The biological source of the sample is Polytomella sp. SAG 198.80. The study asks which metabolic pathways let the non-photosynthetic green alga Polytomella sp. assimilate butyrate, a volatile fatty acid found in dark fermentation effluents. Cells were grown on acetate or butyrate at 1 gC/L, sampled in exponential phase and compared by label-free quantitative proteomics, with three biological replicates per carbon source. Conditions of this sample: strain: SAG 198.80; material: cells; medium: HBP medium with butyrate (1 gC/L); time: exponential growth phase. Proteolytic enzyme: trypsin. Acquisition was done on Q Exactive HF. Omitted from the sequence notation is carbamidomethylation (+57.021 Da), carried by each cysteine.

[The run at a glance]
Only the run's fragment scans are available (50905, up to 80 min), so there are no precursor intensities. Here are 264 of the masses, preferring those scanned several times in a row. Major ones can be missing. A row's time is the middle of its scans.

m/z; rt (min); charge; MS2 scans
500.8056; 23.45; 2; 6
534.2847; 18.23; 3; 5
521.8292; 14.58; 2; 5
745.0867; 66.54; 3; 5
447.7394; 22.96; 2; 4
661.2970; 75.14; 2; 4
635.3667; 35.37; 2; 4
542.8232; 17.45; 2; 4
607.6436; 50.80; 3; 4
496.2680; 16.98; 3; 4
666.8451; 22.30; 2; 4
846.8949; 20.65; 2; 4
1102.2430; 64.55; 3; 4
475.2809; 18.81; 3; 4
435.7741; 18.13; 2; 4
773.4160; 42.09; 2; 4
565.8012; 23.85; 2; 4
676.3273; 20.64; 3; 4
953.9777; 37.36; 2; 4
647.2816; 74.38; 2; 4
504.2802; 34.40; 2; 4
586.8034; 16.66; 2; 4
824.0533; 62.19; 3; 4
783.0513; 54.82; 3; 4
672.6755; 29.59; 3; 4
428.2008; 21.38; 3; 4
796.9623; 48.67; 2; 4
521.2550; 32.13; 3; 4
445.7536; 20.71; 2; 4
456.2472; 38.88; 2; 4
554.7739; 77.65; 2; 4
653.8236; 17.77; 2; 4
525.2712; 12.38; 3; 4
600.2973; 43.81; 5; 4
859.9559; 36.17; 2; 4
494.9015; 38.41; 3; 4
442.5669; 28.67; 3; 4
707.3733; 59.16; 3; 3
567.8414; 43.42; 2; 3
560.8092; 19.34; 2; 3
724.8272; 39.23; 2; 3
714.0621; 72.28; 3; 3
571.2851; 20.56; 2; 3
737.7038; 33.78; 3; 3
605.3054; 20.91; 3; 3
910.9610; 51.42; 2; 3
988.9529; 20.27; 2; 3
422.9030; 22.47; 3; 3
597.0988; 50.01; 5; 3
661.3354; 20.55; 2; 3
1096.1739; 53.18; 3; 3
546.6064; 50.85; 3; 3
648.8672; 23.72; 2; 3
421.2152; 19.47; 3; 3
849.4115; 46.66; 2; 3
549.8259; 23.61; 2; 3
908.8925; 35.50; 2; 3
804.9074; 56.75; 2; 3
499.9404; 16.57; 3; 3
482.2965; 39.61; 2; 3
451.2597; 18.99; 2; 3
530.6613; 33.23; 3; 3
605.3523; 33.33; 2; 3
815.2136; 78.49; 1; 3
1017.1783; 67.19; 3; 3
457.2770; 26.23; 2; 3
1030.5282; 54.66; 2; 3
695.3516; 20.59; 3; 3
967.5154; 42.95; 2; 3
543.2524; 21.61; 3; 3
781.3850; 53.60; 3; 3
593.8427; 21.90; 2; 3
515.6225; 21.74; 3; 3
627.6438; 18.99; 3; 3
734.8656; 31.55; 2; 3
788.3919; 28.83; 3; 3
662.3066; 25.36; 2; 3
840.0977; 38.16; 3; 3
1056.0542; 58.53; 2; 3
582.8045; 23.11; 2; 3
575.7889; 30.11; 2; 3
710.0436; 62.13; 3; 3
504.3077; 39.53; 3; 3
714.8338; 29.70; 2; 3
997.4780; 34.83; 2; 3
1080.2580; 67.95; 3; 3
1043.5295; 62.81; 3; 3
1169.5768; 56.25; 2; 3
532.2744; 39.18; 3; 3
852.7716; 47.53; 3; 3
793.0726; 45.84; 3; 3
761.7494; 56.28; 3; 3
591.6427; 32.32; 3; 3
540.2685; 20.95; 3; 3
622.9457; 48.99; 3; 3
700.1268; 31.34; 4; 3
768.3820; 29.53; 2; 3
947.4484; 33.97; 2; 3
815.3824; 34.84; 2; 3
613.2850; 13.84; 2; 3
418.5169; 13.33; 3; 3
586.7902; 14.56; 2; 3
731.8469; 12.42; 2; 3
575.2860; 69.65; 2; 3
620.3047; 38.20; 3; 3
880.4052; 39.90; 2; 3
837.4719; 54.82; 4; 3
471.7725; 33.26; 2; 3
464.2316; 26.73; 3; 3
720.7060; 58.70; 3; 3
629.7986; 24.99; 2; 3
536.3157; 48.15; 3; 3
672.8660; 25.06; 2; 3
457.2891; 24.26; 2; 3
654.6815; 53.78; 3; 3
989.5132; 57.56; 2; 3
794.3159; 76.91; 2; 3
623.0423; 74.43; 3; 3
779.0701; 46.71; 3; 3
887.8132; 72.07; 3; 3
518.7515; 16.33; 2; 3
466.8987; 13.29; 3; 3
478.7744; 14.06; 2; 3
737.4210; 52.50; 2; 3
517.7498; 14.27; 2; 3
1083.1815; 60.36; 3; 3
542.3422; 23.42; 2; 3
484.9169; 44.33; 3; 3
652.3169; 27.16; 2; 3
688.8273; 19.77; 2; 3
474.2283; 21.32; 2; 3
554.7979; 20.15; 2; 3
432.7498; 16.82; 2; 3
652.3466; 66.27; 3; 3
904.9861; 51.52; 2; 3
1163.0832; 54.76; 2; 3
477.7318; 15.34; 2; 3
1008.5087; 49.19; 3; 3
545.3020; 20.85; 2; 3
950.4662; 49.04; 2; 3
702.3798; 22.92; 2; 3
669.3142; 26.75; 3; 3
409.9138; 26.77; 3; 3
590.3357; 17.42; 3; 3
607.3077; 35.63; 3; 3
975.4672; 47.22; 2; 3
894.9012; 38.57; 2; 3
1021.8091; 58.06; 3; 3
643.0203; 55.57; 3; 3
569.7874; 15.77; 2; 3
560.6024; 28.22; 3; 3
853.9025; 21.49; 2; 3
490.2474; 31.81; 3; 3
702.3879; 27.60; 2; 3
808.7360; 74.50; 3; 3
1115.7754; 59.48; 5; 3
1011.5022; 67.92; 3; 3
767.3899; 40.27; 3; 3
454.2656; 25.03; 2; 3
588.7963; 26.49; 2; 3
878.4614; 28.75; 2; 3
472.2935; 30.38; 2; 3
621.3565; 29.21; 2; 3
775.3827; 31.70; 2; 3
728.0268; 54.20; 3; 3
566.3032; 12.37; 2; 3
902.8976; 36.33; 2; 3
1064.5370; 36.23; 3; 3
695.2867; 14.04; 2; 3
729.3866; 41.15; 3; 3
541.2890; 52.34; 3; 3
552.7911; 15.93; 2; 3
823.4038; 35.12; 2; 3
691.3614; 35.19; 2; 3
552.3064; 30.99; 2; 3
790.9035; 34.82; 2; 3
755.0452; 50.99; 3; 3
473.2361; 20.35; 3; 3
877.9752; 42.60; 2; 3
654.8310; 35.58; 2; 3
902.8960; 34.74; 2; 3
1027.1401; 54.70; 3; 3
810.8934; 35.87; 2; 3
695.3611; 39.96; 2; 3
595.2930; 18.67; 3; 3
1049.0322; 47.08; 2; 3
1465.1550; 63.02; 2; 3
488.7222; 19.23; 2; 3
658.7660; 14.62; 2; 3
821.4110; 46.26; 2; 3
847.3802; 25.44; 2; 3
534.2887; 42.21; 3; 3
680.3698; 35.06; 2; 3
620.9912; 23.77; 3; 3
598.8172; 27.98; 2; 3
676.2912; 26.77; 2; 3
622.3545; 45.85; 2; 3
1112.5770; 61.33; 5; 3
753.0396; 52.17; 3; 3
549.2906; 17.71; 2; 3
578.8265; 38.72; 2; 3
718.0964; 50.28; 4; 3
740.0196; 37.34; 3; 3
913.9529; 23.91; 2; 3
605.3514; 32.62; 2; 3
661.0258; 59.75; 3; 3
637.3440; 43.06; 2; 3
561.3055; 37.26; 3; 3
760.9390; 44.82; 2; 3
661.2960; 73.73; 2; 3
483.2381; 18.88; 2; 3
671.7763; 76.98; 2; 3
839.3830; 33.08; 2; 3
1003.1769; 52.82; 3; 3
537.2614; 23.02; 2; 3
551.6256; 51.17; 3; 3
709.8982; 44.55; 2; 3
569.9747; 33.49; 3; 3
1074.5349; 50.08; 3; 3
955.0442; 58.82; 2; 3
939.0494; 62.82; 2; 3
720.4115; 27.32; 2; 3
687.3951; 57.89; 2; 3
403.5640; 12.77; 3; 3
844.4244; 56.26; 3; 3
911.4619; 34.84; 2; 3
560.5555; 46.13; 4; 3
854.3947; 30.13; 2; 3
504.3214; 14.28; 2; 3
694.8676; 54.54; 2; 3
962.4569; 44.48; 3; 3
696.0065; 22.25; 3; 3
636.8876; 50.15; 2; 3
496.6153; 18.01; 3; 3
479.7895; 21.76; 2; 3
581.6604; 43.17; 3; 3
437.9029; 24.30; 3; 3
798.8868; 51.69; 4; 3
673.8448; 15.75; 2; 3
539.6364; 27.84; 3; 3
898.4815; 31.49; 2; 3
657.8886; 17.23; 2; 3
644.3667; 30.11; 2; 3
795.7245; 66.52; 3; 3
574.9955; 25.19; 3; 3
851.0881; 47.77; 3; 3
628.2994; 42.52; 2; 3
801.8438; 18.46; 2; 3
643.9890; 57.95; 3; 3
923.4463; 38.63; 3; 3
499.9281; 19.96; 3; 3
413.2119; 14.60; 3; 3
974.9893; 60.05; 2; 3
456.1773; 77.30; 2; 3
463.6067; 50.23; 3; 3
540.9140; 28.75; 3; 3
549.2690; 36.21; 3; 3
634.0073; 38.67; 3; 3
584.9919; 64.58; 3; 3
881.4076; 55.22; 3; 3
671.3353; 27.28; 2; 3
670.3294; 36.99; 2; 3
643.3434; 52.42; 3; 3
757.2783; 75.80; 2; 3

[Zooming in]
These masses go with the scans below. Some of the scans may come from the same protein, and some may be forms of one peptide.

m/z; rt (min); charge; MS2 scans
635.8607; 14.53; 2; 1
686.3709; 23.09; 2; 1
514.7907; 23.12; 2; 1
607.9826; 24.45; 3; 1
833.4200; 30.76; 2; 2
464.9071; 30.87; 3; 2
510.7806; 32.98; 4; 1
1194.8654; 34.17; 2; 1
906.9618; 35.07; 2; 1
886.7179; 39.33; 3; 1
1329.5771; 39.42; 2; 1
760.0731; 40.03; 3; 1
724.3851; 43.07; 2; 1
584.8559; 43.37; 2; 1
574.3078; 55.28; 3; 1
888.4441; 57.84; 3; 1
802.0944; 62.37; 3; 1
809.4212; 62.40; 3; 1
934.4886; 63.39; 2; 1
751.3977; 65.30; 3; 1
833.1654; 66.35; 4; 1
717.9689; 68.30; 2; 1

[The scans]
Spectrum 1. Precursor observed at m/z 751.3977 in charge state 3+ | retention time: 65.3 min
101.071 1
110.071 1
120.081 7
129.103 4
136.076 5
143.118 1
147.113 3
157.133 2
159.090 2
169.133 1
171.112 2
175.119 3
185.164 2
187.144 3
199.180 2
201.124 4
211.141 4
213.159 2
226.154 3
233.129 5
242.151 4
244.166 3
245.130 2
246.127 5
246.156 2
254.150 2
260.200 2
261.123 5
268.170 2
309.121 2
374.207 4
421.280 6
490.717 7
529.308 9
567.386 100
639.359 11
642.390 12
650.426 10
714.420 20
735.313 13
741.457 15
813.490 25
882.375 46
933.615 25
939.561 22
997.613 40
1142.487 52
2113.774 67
Peptide candidates: {"CLGQEFFPYLAIVM[Oxidation]PPLLK": 0.99}
Source protein: TOG domain-containing protein (PPAR00522_LOCUS16125, A0A7S0VCH6, Polytomella parva)
Explained peaks:
101.071,immonium Q
120.081,immonium F
129.103,y1-H2O+
136.076,immonium Y
143.118,internal LG-CO
147.113,y1+
171.112,internal LG
185.164,internal IV-CO
187.144,y3++
213.159,internal IV
233.129,internal PY-CO
245.130,internal FP
246.127,a2+
260.200,y2+
261.123,internal PY
374.207,internal PYL
421.280,internal PPLL
567.386,y5+
650.426,y6-CH4SO+
714.420,y6+
735.313,b6+
813.490,y7+
882.375,b7+
933.615,y9-CH4SO+
997.613,y9+
1142.487,b9+

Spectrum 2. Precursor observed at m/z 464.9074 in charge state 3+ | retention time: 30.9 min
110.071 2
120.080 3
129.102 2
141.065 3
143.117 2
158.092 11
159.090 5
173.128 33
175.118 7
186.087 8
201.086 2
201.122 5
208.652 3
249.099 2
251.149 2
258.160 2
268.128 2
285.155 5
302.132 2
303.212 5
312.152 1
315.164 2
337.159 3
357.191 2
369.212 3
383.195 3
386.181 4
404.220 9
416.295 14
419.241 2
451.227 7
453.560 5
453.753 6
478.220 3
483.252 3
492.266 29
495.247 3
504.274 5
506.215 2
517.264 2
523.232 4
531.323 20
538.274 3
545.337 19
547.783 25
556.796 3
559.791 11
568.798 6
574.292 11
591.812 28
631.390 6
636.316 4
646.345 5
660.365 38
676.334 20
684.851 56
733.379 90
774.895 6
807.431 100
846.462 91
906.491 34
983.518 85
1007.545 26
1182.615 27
Peptide candidates: {"NAAETVFDELKR": 0.99}
Source protein: TOG domain-containing protein (PPAR00522_LOCUS16125, A0A7S0VCH6, Polytomella parva)
Explained peaks:
120.080,immonium F
158.092,a2+
175.118,y1+
186.087,b2+
208.652,y3++
302.132,internal AET
303.212,y2+
404.220,y6++
416.295,y3+
453.753,y7++
504.274,y8++
545.337,y4+
559.791,y9-H2O++
568.798,y9++
660.365,y5+
807.431,y6+
906.491,y7+
1007.545,y8+

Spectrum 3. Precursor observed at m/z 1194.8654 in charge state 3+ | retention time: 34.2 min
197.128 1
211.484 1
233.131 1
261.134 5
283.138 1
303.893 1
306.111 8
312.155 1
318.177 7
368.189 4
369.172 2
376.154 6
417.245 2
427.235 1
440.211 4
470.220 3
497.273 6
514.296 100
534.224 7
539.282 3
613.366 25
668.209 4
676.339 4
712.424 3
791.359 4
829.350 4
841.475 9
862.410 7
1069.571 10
Peptide candidates: {"SAM[Oxidation]LDPDVQVHDANDDLDDADDQDLEVVPVGNK at M+2": 0.65, "SAM[Oxidation]LDPDVQVHDAN[Deamidated]DDLDDADDQDLEVVPVGNK at M+1": 0.15, "anything else": 0.20}
A deamidated peptide is hard to tell from a heavier isotope of the unmodified one.
Source protein: TOG domain-containing protein (PPAR00522_LOCUS16125, A0A7S0VCH6, Polytomella parva), if the peptide is right
Explained peaks under the best match:
197.128,internal VP
306.111,b3+
312.155,internal PDV
318.177,y3+
368.189,internal PVGN
376.154,internal M[Oxidation]LD
417.245,y4+
440.211,internal PDVQ
470.220,b5-CH4SO+
497.273,y5-NH3+
514.296,y5+
534.224,b5+
539.282,internal PDVQV
613.366,y6+
676.339,internal PDVQVH
712.424,y7+
841.475,y8+
1069.571,y10+

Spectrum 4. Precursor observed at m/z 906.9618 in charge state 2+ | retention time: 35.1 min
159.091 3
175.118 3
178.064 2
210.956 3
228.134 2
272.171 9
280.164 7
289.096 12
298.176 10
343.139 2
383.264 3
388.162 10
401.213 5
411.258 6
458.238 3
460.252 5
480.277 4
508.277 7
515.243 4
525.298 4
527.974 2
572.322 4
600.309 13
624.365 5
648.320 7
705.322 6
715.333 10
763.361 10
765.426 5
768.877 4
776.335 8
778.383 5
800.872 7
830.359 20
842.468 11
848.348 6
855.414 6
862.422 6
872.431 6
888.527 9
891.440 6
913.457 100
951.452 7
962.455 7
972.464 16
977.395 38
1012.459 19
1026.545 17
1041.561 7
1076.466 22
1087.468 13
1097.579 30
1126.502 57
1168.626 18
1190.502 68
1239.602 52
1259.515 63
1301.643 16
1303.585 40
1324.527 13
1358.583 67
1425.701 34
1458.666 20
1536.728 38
Peptide candidates: {"LVPSLLNVM[Oxidation]DDAQEPR": 0.99}
Source protein: TOG domain-containing protein (PPAR00522_LOCUS16125, A0A7S0VCH6, Polytomella parva)
Explained peaks:
175.118,y1+
272.171,y2+
280.164,internal PSL-H2O
298.176,internal PSL
401.213,y3+
411.258,internal PSLL
525.298,internal PSLLN
600.309,y5+
624.365,internal PSLLNV
715.333,y6+
830.359,y7+
977.395,y8+
1012.459,y9-CH4SO+
1076.466,y9+
1126.502,y10-CH4SO+
1190.502,y10+
1303.585,y11+

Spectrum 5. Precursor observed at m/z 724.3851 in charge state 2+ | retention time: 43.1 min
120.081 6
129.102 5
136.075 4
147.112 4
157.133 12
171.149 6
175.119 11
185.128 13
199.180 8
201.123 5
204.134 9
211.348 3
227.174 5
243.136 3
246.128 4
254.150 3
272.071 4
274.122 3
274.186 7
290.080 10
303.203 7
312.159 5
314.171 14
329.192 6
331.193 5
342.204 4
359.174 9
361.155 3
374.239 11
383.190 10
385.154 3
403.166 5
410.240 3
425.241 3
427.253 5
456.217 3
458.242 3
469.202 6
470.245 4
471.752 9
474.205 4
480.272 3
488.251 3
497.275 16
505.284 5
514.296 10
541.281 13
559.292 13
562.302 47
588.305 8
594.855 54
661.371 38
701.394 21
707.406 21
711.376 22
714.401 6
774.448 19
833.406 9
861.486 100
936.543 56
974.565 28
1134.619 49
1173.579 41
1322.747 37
Peptide candidates: {"ALECISLVGMAVGK": 0.99}
Source protein: TOG domain-containing protein (PPAR00522_LOCUS16125, A0A7S0VCH6, Polytomella parva)
Explained peaks:
129.102,y1-H2O+
147.112,y1+
157.133,a2+
185.128,b2+
201.123,internal IS
204.134,y2+
243.136,internal LE
246.128,internal CI-CO
272.071,internal EC-H2O
274.122,internal CI
290.080,internal EC
303.203,y3+
314.171,b3+
331.193,y7++
359.174,internal VGMA
361.155,internal CIS
374.239,y4+
385.154,internal LEC-H2O
403.166,internal LEC
474.205,b4+
488.251,y5-NH3+
505.284,y5+
559.292,y11-NH3++
562.302,y6+
661.371,y7+
774.448,y8+
861.486,y9+
974.565,y10+

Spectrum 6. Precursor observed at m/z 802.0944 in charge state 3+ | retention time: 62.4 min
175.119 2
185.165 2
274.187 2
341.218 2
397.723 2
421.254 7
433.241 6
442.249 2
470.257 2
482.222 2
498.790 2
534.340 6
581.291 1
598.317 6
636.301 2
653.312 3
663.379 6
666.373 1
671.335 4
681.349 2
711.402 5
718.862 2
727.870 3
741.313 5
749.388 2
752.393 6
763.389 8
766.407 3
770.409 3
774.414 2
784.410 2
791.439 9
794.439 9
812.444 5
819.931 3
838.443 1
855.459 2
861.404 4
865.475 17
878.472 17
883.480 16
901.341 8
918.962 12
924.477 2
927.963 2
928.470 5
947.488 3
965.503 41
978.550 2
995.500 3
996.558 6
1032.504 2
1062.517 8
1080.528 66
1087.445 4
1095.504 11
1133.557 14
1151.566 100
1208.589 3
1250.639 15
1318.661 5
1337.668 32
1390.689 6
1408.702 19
Peptide candidates: {"IVQEGALTALASVADSSQELFVR": 0.99}
Source protein: TOG domain-containing protein (PPAR00522_LOCUS16125, A0A7S0VCH6, Polytomella parva)
Explained peaks:
175.119,y1+
185.165,a2+
274.187,y2+
341.218,b3+
421.254,y3+
470.257,b4+
534.340,y4+
581.291,b6-NH3+
598.317,b6+
663.379,y5+
711.402,b7+
752.393,y14-H2O++
774.414,y6-NH3+
791.439,y6+
794.439,b8-H2O+
812.444,b8+
865.475,b9-H2O+
878.472,y7+
883.480,b9+
947.488,y8-H2O+
965.503,y8+
1062.517,y9-H2O+
1080.528,y9+
1133.557,y10-H2O+
1151.566,y10+
1250.639,y11+
1337.668,y12+
1390.689,y13-H2O+
1408.702,y13+

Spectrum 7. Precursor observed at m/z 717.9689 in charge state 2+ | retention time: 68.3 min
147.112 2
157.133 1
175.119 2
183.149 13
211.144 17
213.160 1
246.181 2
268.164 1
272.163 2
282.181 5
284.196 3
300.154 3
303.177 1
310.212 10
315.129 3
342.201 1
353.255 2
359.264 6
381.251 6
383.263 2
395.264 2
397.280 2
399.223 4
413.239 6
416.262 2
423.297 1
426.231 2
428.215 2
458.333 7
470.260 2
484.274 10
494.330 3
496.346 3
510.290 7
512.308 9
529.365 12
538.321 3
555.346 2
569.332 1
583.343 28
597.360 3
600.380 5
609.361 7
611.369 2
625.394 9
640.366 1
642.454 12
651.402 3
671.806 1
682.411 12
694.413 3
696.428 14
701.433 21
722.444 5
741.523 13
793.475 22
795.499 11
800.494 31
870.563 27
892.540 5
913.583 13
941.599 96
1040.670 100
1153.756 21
Peptide candidates: {"LAPLVAEVLAVLVK": 0.98}
Source protein: TOG domain-containing protein (PPAR00522_LOCUS16125, A0A7S0VCH6, Polytomella parva)
Explained peaks:
147.112,y1+
157.133,a2+
183.149,internal PL-CO
211.144,internal PL
213.160,internal LV
246.181,y2+
282.181,b3+
284.196,internal LVA
300.154,internal VAE
310.212,internal PLV
342.201,internal EVL
359.264,y3+
381.251,internal APLV
383.263,internal VLAV
395.264,b4+
397.280,internal LAVL
399.223,internal VAEV
413.239,internal LVAE
458.333,y4+
494.330,b5+
510.290,internal PLVAE
529.365,y5+
609.361,internal PLVAEV
642.454,y6+
694.413,b7+
741.523,y7+
793.475,b8+
870.563,y8+
941.599,y9+
1040.670,y10+
1153.756,y11+

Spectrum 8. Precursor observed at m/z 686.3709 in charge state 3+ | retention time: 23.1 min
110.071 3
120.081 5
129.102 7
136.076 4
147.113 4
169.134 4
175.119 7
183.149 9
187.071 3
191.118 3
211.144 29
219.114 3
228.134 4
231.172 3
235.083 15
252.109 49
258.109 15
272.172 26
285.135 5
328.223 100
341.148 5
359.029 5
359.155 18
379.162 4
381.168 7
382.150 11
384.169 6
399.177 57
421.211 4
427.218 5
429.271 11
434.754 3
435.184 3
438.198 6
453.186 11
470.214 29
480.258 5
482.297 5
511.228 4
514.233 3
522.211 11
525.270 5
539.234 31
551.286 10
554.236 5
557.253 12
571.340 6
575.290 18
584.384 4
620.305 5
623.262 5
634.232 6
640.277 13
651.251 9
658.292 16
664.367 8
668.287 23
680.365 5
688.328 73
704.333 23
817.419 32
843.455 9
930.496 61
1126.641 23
Peptide candidates: {"VKHFATVM[Oxidation]PVLLEGAANSR at M+1": 0.70, "anything else": 0.30}
Source protein: TOG domain-containing protein (PPAR00522_LOCUS16125, A0A7S0VCH6, Polytomella parva), if the peptide is right
Explained peaks:
110.071,immonium H
120.081,immonium F
175.119,y1+
211.144,b2-NH3+
258.109,internal EGA
575.290,y6+
680.365,prec-NH3+++
704.333,y7+
817.419,y8+
930.496,b8+
1126.641,y11+

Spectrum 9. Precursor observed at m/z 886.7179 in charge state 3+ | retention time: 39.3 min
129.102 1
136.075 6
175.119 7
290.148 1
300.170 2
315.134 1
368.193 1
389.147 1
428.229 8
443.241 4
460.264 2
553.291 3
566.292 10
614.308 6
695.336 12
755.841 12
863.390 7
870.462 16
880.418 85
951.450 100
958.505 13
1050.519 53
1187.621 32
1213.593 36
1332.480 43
Peptide candidates: {"GDGLDSNEDAGEGDLYVAGQEYLDR": 0.90}
Source protein: TOG domain-containing protein (PPAR00522_LOCUS16125, A0A7S0VCH6, Polytomella parva)
Explained peaks:
136.075,immonium Y
175.119,y1+
290.148,y2+
566.292,y4+
695.336,y5+
863.390,y7-NH3+
880.418,y7+
951.450,y8+
1050.519,y9+
1213.593,y10+
1332.480,b14+

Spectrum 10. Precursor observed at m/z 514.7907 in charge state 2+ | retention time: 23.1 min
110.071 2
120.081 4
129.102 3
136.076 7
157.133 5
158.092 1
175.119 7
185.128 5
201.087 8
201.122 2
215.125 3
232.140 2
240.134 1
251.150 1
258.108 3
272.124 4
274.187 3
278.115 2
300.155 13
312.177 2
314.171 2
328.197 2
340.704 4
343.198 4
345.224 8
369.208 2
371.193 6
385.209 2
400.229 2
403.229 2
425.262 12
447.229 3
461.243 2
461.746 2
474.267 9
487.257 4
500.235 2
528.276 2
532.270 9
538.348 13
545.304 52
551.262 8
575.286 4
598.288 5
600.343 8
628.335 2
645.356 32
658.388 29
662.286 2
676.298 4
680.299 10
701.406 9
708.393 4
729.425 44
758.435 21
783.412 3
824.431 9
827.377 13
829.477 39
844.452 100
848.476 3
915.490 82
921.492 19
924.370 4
Peptide candidates: {"IADAIAEIGR": 0.99}
Source protein: TOG domain-containing protein (PPAR00522_LOCUS16125, A0A7S0VCH6, Polytomella parva)
Explained peaks:
157.133,a2+
158.092,y1-NH3+
175.119,y1+
185.128,b2+
232.140,y2+
258.108,internal ADA
300.155,b3+
314.171,internal IAE
328.197,y3-NH3+
343.198,a4+
345.224,y3+
371.193,b4+
474.267,y4+
528.276,y5-NH3+
545.304,y5+
658.388,y6+
729.425,y7+
844.452,y8+
915.490,y9+
Likely also present: AEALLEEVR (2+, m/z 515.28): b2+ 201.087, b3+ 272.124, y2+ 274.187, b4+ 385.209, y3+ 403.229, y4+ 532.270, y5+ 645.356, y7+ 829.477

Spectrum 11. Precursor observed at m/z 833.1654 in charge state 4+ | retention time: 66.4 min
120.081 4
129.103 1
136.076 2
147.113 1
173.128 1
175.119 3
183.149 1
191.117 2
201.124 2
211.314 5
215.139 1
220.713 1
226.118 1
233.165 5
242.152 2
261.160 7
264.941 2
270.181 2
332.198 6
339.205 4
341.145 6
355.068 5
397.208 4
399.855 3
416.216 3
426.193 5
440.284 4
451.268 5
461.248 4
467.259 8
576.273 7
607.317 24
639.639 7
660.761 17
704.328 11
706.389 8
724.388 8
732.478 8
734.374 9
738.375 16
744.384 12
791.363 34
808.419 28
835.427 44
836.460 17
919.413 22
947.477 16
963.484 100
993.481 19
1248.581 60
Peptide candidates: {"[Acetyl]-ASPQLQAVITSPENFETLIDTLQSQDNTAR": 0.90}
Source protein: TOG domain-containing protein (PPAR00522_LOCUS16125, A0A7S0VCH6, Polytomella parva)
Explained peaks:
120.081,immonium F
175.119,y1+
339.205,internal PQL
341.145,internal PEN
426.193,b4+
461.248,y4+
467.259,internal PQLQ
576.273,y5+
704.328,y6+
738.375,b7+
791.363,y7+
919.413,y8+
1248.581,y11+

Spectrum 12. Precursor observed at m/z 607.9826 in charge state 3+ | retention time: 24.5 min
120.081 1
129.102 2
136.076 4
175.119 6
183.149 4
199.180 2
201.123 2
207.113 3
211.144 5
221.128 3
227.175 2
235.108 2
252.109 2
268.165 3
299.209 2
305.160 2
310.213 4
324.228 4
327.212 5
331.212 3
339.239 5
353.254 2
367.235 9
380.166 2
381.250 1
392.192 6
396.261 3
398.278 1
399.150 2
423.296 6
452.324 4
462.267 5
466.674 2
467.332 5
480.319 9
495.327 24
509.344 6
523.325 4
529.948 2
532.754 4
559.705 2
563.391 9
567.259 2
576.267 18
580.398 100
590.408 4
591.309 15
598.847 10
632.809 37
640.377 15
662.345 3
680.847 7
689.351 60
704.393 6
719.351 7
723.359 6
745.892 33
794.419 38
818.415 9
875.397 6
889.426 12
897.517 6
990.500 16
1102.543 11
Peptide candidates: {"YAPLLLSTGTSEEERR": 0.90}
Source protein: TOG domain-containing protein (PPAR00522_LOCUS16125, A0A7S0VCH6, Polytomella parva)
Explained peaks:
136.076,immonium Y
175.119,y1+
207.113,a2+
235.108,b2+
324.228,internal PLL
529.948,y14+++
532.754,y9++
567.259,y10-H2O++
576.267,y10++
632.809,y11++
689.351,y12++
745.892,y13++
794.419,y14++

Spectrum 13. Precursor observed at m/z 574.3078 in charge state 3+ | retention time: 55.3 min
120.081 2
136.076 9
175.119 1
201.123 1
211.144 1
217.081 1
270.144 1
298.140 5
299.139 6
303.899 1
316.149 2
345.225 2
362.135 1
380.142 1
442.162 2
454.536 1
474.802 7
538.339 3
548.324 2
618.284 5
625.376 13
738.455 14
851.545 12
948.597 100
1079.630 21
Peptide candidates: {"YYDTVMPLLSHILR": 0.99}
Source protein: TOG domain-containing protein (PPAR00522_LOCUS16125, A0A7S0VCH6, Polytomella parva)
Explained peaks:
136.076,immonium Y
175.119,y1+
201.123,internal TV
211.144,internal PL
217.081,internal DT
298.140,internal DTV-H2O
299.139,a2+
316.149,internal DTV
362.135,internal YDT-H2O
380.142,internal YDT
442.162,b3+
474.802,y8++
538.339,y4+
625.376,y5+
738.455,y6+
851.545,y7+
948.597,y8+
1079.630,y9+

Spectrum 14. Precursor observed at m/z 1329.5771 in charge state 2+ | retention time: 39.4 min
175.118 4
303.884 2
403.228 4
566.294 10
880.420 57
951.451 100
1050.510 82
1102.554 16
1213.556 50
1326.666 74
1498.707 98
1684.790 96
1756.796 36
Same neutral mass as scan 9, at another charge and at about the same time. The peaks in common include scan 9's y1+, y4+, y7+, y8+ and y9+.
Peptide candidates: {"GDGLDSNEDAGEGDLYVAGQEYLDR": 0.90}
Source protein: TOG domain-containing protein (PPAR00522_LOCUS16125, A0A7S0VCH6, Polytomella parva)
Explained peaks:
175.118,y1+
403.228,y3+
566.294,y4+
880.420,y7+
951.451,y8+
1050.510,y9+
1326.666,y11+
1498.707,y13+
1684.790,y15+

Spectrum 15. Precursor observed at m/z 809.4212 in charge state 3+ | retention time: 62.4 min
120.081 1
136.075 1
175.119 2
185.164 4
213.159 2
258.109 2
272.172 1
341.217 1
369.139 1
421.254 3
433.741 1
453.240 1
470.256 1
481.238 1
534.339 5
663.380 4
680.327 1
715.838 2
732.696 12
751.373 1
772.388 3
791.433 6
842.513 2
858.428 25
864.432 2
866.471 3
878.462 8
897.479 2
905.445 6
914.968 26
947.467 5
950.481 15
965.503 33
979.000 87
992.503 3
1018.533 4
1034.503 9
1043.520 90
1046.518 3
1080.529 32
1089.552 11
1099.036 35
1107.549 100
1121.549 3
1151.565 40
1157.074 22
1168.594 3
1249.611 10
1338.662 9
Peptide candidates: none found

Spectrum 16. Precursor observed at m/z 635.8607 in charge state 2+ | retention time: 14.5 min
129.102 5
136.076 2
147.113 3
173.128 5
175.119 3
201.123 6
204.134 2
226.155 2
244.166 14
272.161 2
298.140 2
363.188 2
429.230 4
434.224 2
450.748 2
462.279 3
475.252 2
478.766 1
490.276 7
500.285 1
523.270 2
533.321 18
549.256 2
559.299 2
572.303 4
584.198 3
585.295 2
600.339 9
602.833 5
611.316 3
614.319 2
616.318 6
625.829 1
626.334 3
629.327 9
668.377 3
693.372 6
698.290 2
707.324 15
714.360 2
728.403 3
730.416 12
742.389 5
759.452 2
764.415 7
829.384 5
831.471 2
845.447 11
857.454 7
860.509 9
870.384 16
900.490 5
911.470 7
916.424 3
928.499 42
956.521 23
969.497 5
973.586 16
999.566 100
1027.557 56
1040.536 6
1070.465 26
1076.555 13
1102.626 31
Peptide candidates: {"APELTRPYVPK": 0.99}
Source protein: TOG domain-containing protein (PPAR00522_LOCUS16125, A0A7S0VCH6, Polytomella parva)
Explained peaks:
129.102,y1-H2O+
136.076,immonium Y
147.113,y1+
226.155,y2-H2O+
244.166,y2+
298.140,b3+
500.285,internal ELTR
600.339,y10++
668.377,b6+
759.452,y6+
911.470,b8-NH3+
973.586,y8+
999.566,a9+
1027.557,b9+
1102.626,y9+
Likely also present: SLAEYASDASEK (2+, m/z 635.79): b2+ 201.123, b3+ 272.161, y3+ 363.188, y4+ 434.224, y5+ 549.256, y7+ 707.324, y8+ 870.384, y10+ 1070.465

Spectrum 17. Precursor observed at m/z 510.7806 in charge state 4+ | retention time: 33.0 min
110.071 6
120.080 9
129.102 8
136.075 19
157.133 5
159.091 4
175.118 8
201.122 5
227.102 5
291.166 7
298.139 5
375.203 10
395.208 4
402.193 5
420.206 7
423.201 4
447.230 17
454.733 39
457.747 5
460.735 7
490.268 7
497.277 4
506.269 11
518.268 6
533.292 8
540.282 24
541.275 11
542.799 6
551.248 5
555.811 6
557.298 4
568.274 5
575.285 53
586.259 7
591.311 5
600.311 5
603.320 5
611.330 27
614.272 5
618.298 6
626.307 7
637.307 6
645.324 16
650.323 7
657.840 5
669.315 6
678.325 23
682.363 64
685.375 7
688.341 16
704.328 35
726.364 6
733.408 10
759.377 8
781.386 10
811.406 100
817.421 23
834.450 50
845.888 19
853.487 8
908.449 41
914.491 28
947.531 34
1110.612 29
Peptide candidates: {"VKHFATVMPVLLEGAANSR": 0.99}
Source protein: TOG domain-containing protein (PPAR00522_LOCUS16125, A0A7S0VCH6, Polytomella parva)
Explained peaks:
110.071,immonium H
120.080,immonium F
175.118,y1+
447.230,y4+
457.747,b8++
497.277,b9-H2O++
506.269,b9++
518.268,y5+
555.811,b10++
575.285,y6+
704.328,y7+
733.408,b13++
817.421,y8+
914.491,b8+
1110.612,b10+

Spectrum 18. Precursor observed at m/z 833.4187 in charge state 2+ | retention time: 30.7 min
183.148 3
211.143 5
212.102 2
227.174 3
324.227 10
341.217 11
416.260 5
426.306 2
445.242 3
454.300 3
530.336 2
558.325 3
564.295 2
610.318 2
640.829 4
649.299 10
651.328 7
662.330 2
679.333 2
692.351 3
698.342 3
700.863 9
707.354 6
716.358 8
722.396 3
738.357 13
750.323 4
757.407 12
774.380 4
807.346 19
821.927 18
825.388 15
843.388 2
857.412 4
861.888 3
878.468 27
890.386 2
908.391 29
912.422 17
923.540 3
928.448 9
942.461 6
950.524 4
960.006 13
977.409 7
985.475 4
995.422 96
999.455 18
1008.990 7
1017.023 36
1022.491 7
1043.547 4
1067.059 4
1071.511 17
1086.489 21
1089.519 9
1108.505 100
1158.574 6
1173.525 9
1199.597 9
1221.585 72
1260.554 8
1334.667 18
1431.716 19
Peptide candidates: {"YAPLLLSTGTSEEER": 0.99}
Source protein: TOG domain-containing protein (PPAR00522_LOCUS16125, A0A7S0VCH6, Polytomella parva)
Explained peaks:
183.148,internal PL-CO
211.143,internal PL
227.174,internal LL
324.227,internal PLL
445.242,b4+
558.325,b5+
707.354,y13-H2O++
716.358,y13++
750.323,y6+
807.346,y7+
890.386,y8-H2O+
908.391,y8+
977.409,y9-H2O+
995.422,y9+
1108.505,y10+
1221.585,y11+
1334.667,y12+
1431.716,y13+

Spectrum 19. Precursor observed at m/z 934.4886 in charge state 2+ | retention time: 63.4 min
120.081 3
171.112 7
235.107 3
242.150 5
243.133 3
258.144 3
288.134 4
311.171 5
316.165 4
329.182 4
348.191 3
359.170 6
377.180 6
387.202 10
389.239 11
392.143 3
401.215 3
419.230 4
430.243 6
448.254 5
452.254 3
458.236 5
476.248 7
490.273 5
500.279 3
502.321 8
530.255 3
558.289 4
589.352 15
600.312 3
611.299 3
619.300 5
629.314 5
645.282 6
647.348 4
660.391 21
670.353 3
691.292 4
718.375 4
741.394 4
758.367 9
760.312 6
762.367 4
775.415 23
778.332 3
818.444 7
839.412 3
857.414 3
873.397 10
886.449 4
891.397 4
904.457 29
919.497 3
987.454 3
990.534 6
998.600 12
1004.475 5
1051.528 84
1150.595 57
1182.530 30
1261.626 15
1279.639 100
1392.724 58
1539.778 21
Peptide candidates: {"VAASFIEVFEDASLLEK": 0.99}
Source protein: TOG domain-containing protein (PPAR00522_LOCUS16125, A0A7S0VCH6, Polytomella parva)
Explained peaks:
120.081,immonium F
171.112,b2+
235.107,internal SF
242.150,b3+
243.133,internal IE
258.144,y2-H2O+
311.171,b4-H2O+
329.182,b4+
348.191,internal SFI
377.180,internal AASF
389.239,y3+
392.143,internal FED
419.230,internal ASFI
448.254,a5+
458.236,b5-H2O+
476.248,b5+
502.321,y4+
589.352,y5+
660.391,y6+
718.375,b7+
775.415,y7+
886.449,y8-H2O+
904.457,y8+
1051.528,y9+
1150.595,y10+
1392.724,y12+
1539.778,y13+

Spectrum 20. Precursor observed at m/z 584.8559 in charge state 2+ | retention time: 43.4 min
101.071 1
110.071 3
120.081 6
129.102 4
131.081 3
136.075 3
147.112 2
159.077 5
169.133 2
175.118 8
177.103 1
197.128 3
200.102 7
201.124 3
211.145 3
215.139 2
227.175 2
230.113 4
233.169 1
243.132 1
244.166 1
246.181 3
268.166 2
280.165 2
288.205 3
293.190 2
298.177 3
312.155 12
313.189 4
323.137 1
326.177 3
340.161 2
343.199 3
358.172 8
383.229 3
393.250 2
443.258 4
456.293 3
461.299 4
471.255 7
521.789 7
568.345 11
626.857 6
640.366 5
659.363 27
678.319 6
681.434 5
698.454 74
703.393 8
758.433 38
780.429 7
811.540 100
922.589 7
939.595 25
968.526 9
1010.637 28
Peptide candidates: {"SAAQLLPSLLR": 0.99}
Source protein: TOG domain-containing protein (PPAR00522_LOCUS16125, A0A7S0VCH6, Polytomella parva)
Explained peaks:
101.071,immonium Q
131.081,a2+
159.077,b2+
175.118,y1+
200.102,internal AQ
201.124,internal SL
211.145,internal LP
227.175,internal LL
230.113,b3+
280.165,internal LPS-H2O
288.205,y2+
293.190,y5++
298.177,internal LPS
313.189,internal AQL
340.161,b4-H2O+
358.172,b4+
443.258,a5+
461.299,y8-H2O++
471.255,b5+
568.345,y5-NH3+
681.434,y6-NH3+
698.454,y6+
811.540,y7+
939.595,y8+
1010.637,y9+

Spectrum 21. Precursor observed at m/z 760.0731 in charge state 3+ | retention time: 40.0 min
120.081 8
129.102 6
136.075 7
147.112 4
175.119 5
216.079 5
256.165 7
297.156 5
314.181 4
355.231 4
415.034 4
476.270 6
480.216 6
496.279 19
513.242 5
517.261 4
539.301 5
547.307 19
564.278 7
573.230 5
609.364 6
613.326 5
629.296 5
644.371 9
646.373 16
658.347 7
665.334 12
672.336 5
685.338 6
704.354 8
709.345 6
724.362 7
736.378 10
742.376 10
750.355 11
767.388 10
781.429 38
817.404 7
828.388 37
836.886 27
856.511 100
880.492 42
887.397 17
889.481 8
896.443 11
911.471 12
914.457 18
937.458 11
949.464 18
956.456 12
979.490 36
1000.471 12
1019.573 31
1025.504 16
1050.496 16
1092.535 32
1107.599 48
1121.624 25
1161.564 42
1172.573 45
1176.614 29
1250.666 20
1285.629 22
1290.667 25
Peptide candidates: {"CMPLKGDLLEAAVVHEQLVR": 0.90}
Source protein: TOG domain-containing protein (PPAR00522_LOCUS16125, A0A7S0VCH6, Polytomella parva)
Explained peaks:
175.119,y1+
314.181,y5-NH3++
644.371,y5+
781.429,y6+
880.492,y7+
937.458,b17-H2O++
1121.624,y10+
1250.666,y11+

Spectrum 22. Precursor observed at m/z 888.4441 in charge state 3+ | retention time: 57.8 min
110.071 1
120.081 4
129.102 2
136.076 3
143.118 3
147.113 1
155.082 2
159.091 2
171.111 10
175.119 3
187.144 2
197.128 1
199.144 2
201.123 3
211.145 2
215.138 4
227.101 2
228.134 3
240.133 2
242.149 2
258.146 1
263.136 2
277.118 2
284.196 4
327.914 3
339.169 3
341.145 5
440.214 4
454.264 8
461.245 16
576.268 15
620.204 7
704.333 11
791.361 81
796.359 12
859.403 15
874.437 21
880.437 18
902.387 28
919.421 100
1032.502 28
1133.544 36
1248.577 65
Relative to scan 11, the neutral mass is about 666.32 Da lighter. Shared peaks include that scan's y1+, y4+, y5+, y6+, y7+, y8+ and y11+.
Peptide candidates: {"AVITSPENFETLIDTLQSQDNTAR": 0.90}
Source protein: TOG domain-containing protein (PPAR00522_LOCUS16125, A0A7S0VCH6, Polytomella parva)
Explained peaks:
120.081,immonium F
143.118,a2+
171.111,b2+
175.119,y1+
187.144,internal IT-CO
197.128,internal IT-H2O
215.138,internal IT
227.101,internal PE
242.149,internal LQ
277.118,internal FE
284.196,b3+
341.145,internal PEN
454.264,b5-H2O+
461.245,y4+
576.268,y5+
704.333,y6+
791.361,y7+
902.387,y8-NH3+
919.421,y8+
1032.502,y9+
1133.544,y10+
1248.577,y11+

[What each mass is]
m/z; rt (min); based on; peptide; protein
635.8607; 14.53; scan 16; APELTRPYVPK; TOG domain-containing protein (A0A7S0VCH6)
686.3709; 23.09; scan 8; VKHFATVM[Oxidation]PVLLEGAANSR at M+1 (uncertain); TOG domain-containing protein (A0A7S0VCH6), if the peptide is right
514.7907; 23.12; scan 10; IADAIAEIGR; TOG domain-containing protein (A0A7S0VCH6)
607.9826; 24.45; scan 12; YAPLLLSTGTSEEERR; TOG domain-containing protein (A0A7S0VCH6)
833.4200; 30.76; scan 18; YAPLLLSTGTSEEER; TOG domain-containing protein (A0A7S0VCH6)
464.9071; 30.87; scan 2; NAAETVFDELKR; TOG domain-containing protein (A0A7S0VCH6)
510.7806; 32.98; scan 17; VKHFATVMPVLLEGAANSR; TOG domain-containing protein (A0A7S0VCH6)
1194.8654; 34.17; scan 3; SAM[Oxidation]LDPDVQVHDANDDLDDADDQDLEVVPVGNK at M+2 (uncertain); TOG domain-containing protein (A0A7S0VCH6), if the peptide is right
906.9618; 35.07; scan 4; LVPSLLNVM[Oxidation]DDAQEPR; TOG domain-containing protein (A0A7S0VCH6)
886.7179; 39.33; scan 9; GDGLDSNEDAGEGDLYVAGQEYLDR; TOG domain-containing protein (A0A7S0VCH6)
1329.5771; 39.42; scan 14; GDGLDSNEDAGEGDLYVAGQEYLDR; TOG domain-containing protein (A0A7S0VCH6)
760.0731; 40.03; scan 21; CMPLKGDLLEAAVVHEQLVR; TOG domain-containing protein (A0A7S0VCH6)
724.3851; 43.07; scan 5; ALECISLVGMAVGK; TOG domain-containing protein (A0A7S0VCH6)
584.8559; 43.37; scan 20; SAAQLLPSLLR; TOG domain-containing protein (A0A7S0VCH6)
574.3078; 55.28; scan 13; YYDTVMPLLSHILR; TOG domain-containing protein (A0A7S0VCH6)
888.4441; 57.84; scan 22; AVITSPENFETLIDTLQSQDNTAR; TOG domain-containing protein (A0A7S0VCH6)
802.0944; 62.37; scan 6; IVQEGALTALASVADSSQELFVR; TOG domain-containing protein (A0A7S0VCH6)
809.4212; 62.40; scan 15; unlabelled; -
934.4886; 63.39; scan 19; VAASFIEVFEDASLLEK; TOG domain-containing protein (A0A7S0VCH6)
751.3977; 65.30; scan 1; CLGQEFFPYLAIVM[Oxidation]PPLLK; TOG domain-containing protein (A0A7S0VCH6)
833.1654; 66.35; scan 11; [Acetyl]-ASPQLQAVITSPENFETLIDTLQSQDNTAR; TOG domain-containing protein (A0A7S0VCH6)
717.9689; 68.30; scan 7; LAPLVAEVLAVLVK; TOG domain-containing protein (A0A7S0VCH6)

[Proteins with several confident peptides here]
- Scans 1, 2, 4, 5, 6, 7, 9, 10, 11, 12, 13, 14, 16, 17, 18, 19, 20, 21 and 22: 18 peptides of TOG domain-containing protein (PPAR00522_LOCUS16125, A0A7S0VCH6, Polytomella parva). These scans cover residues 2-43, 119-128, 202-218, 336-360, 459-474, 516-552, 566-579, 621-639, 736-746, 893-908, 926-944, 963-973, 1028-1047 and 1056-1069 of its 1150 residues. Scans 3 and 8 may belong here too.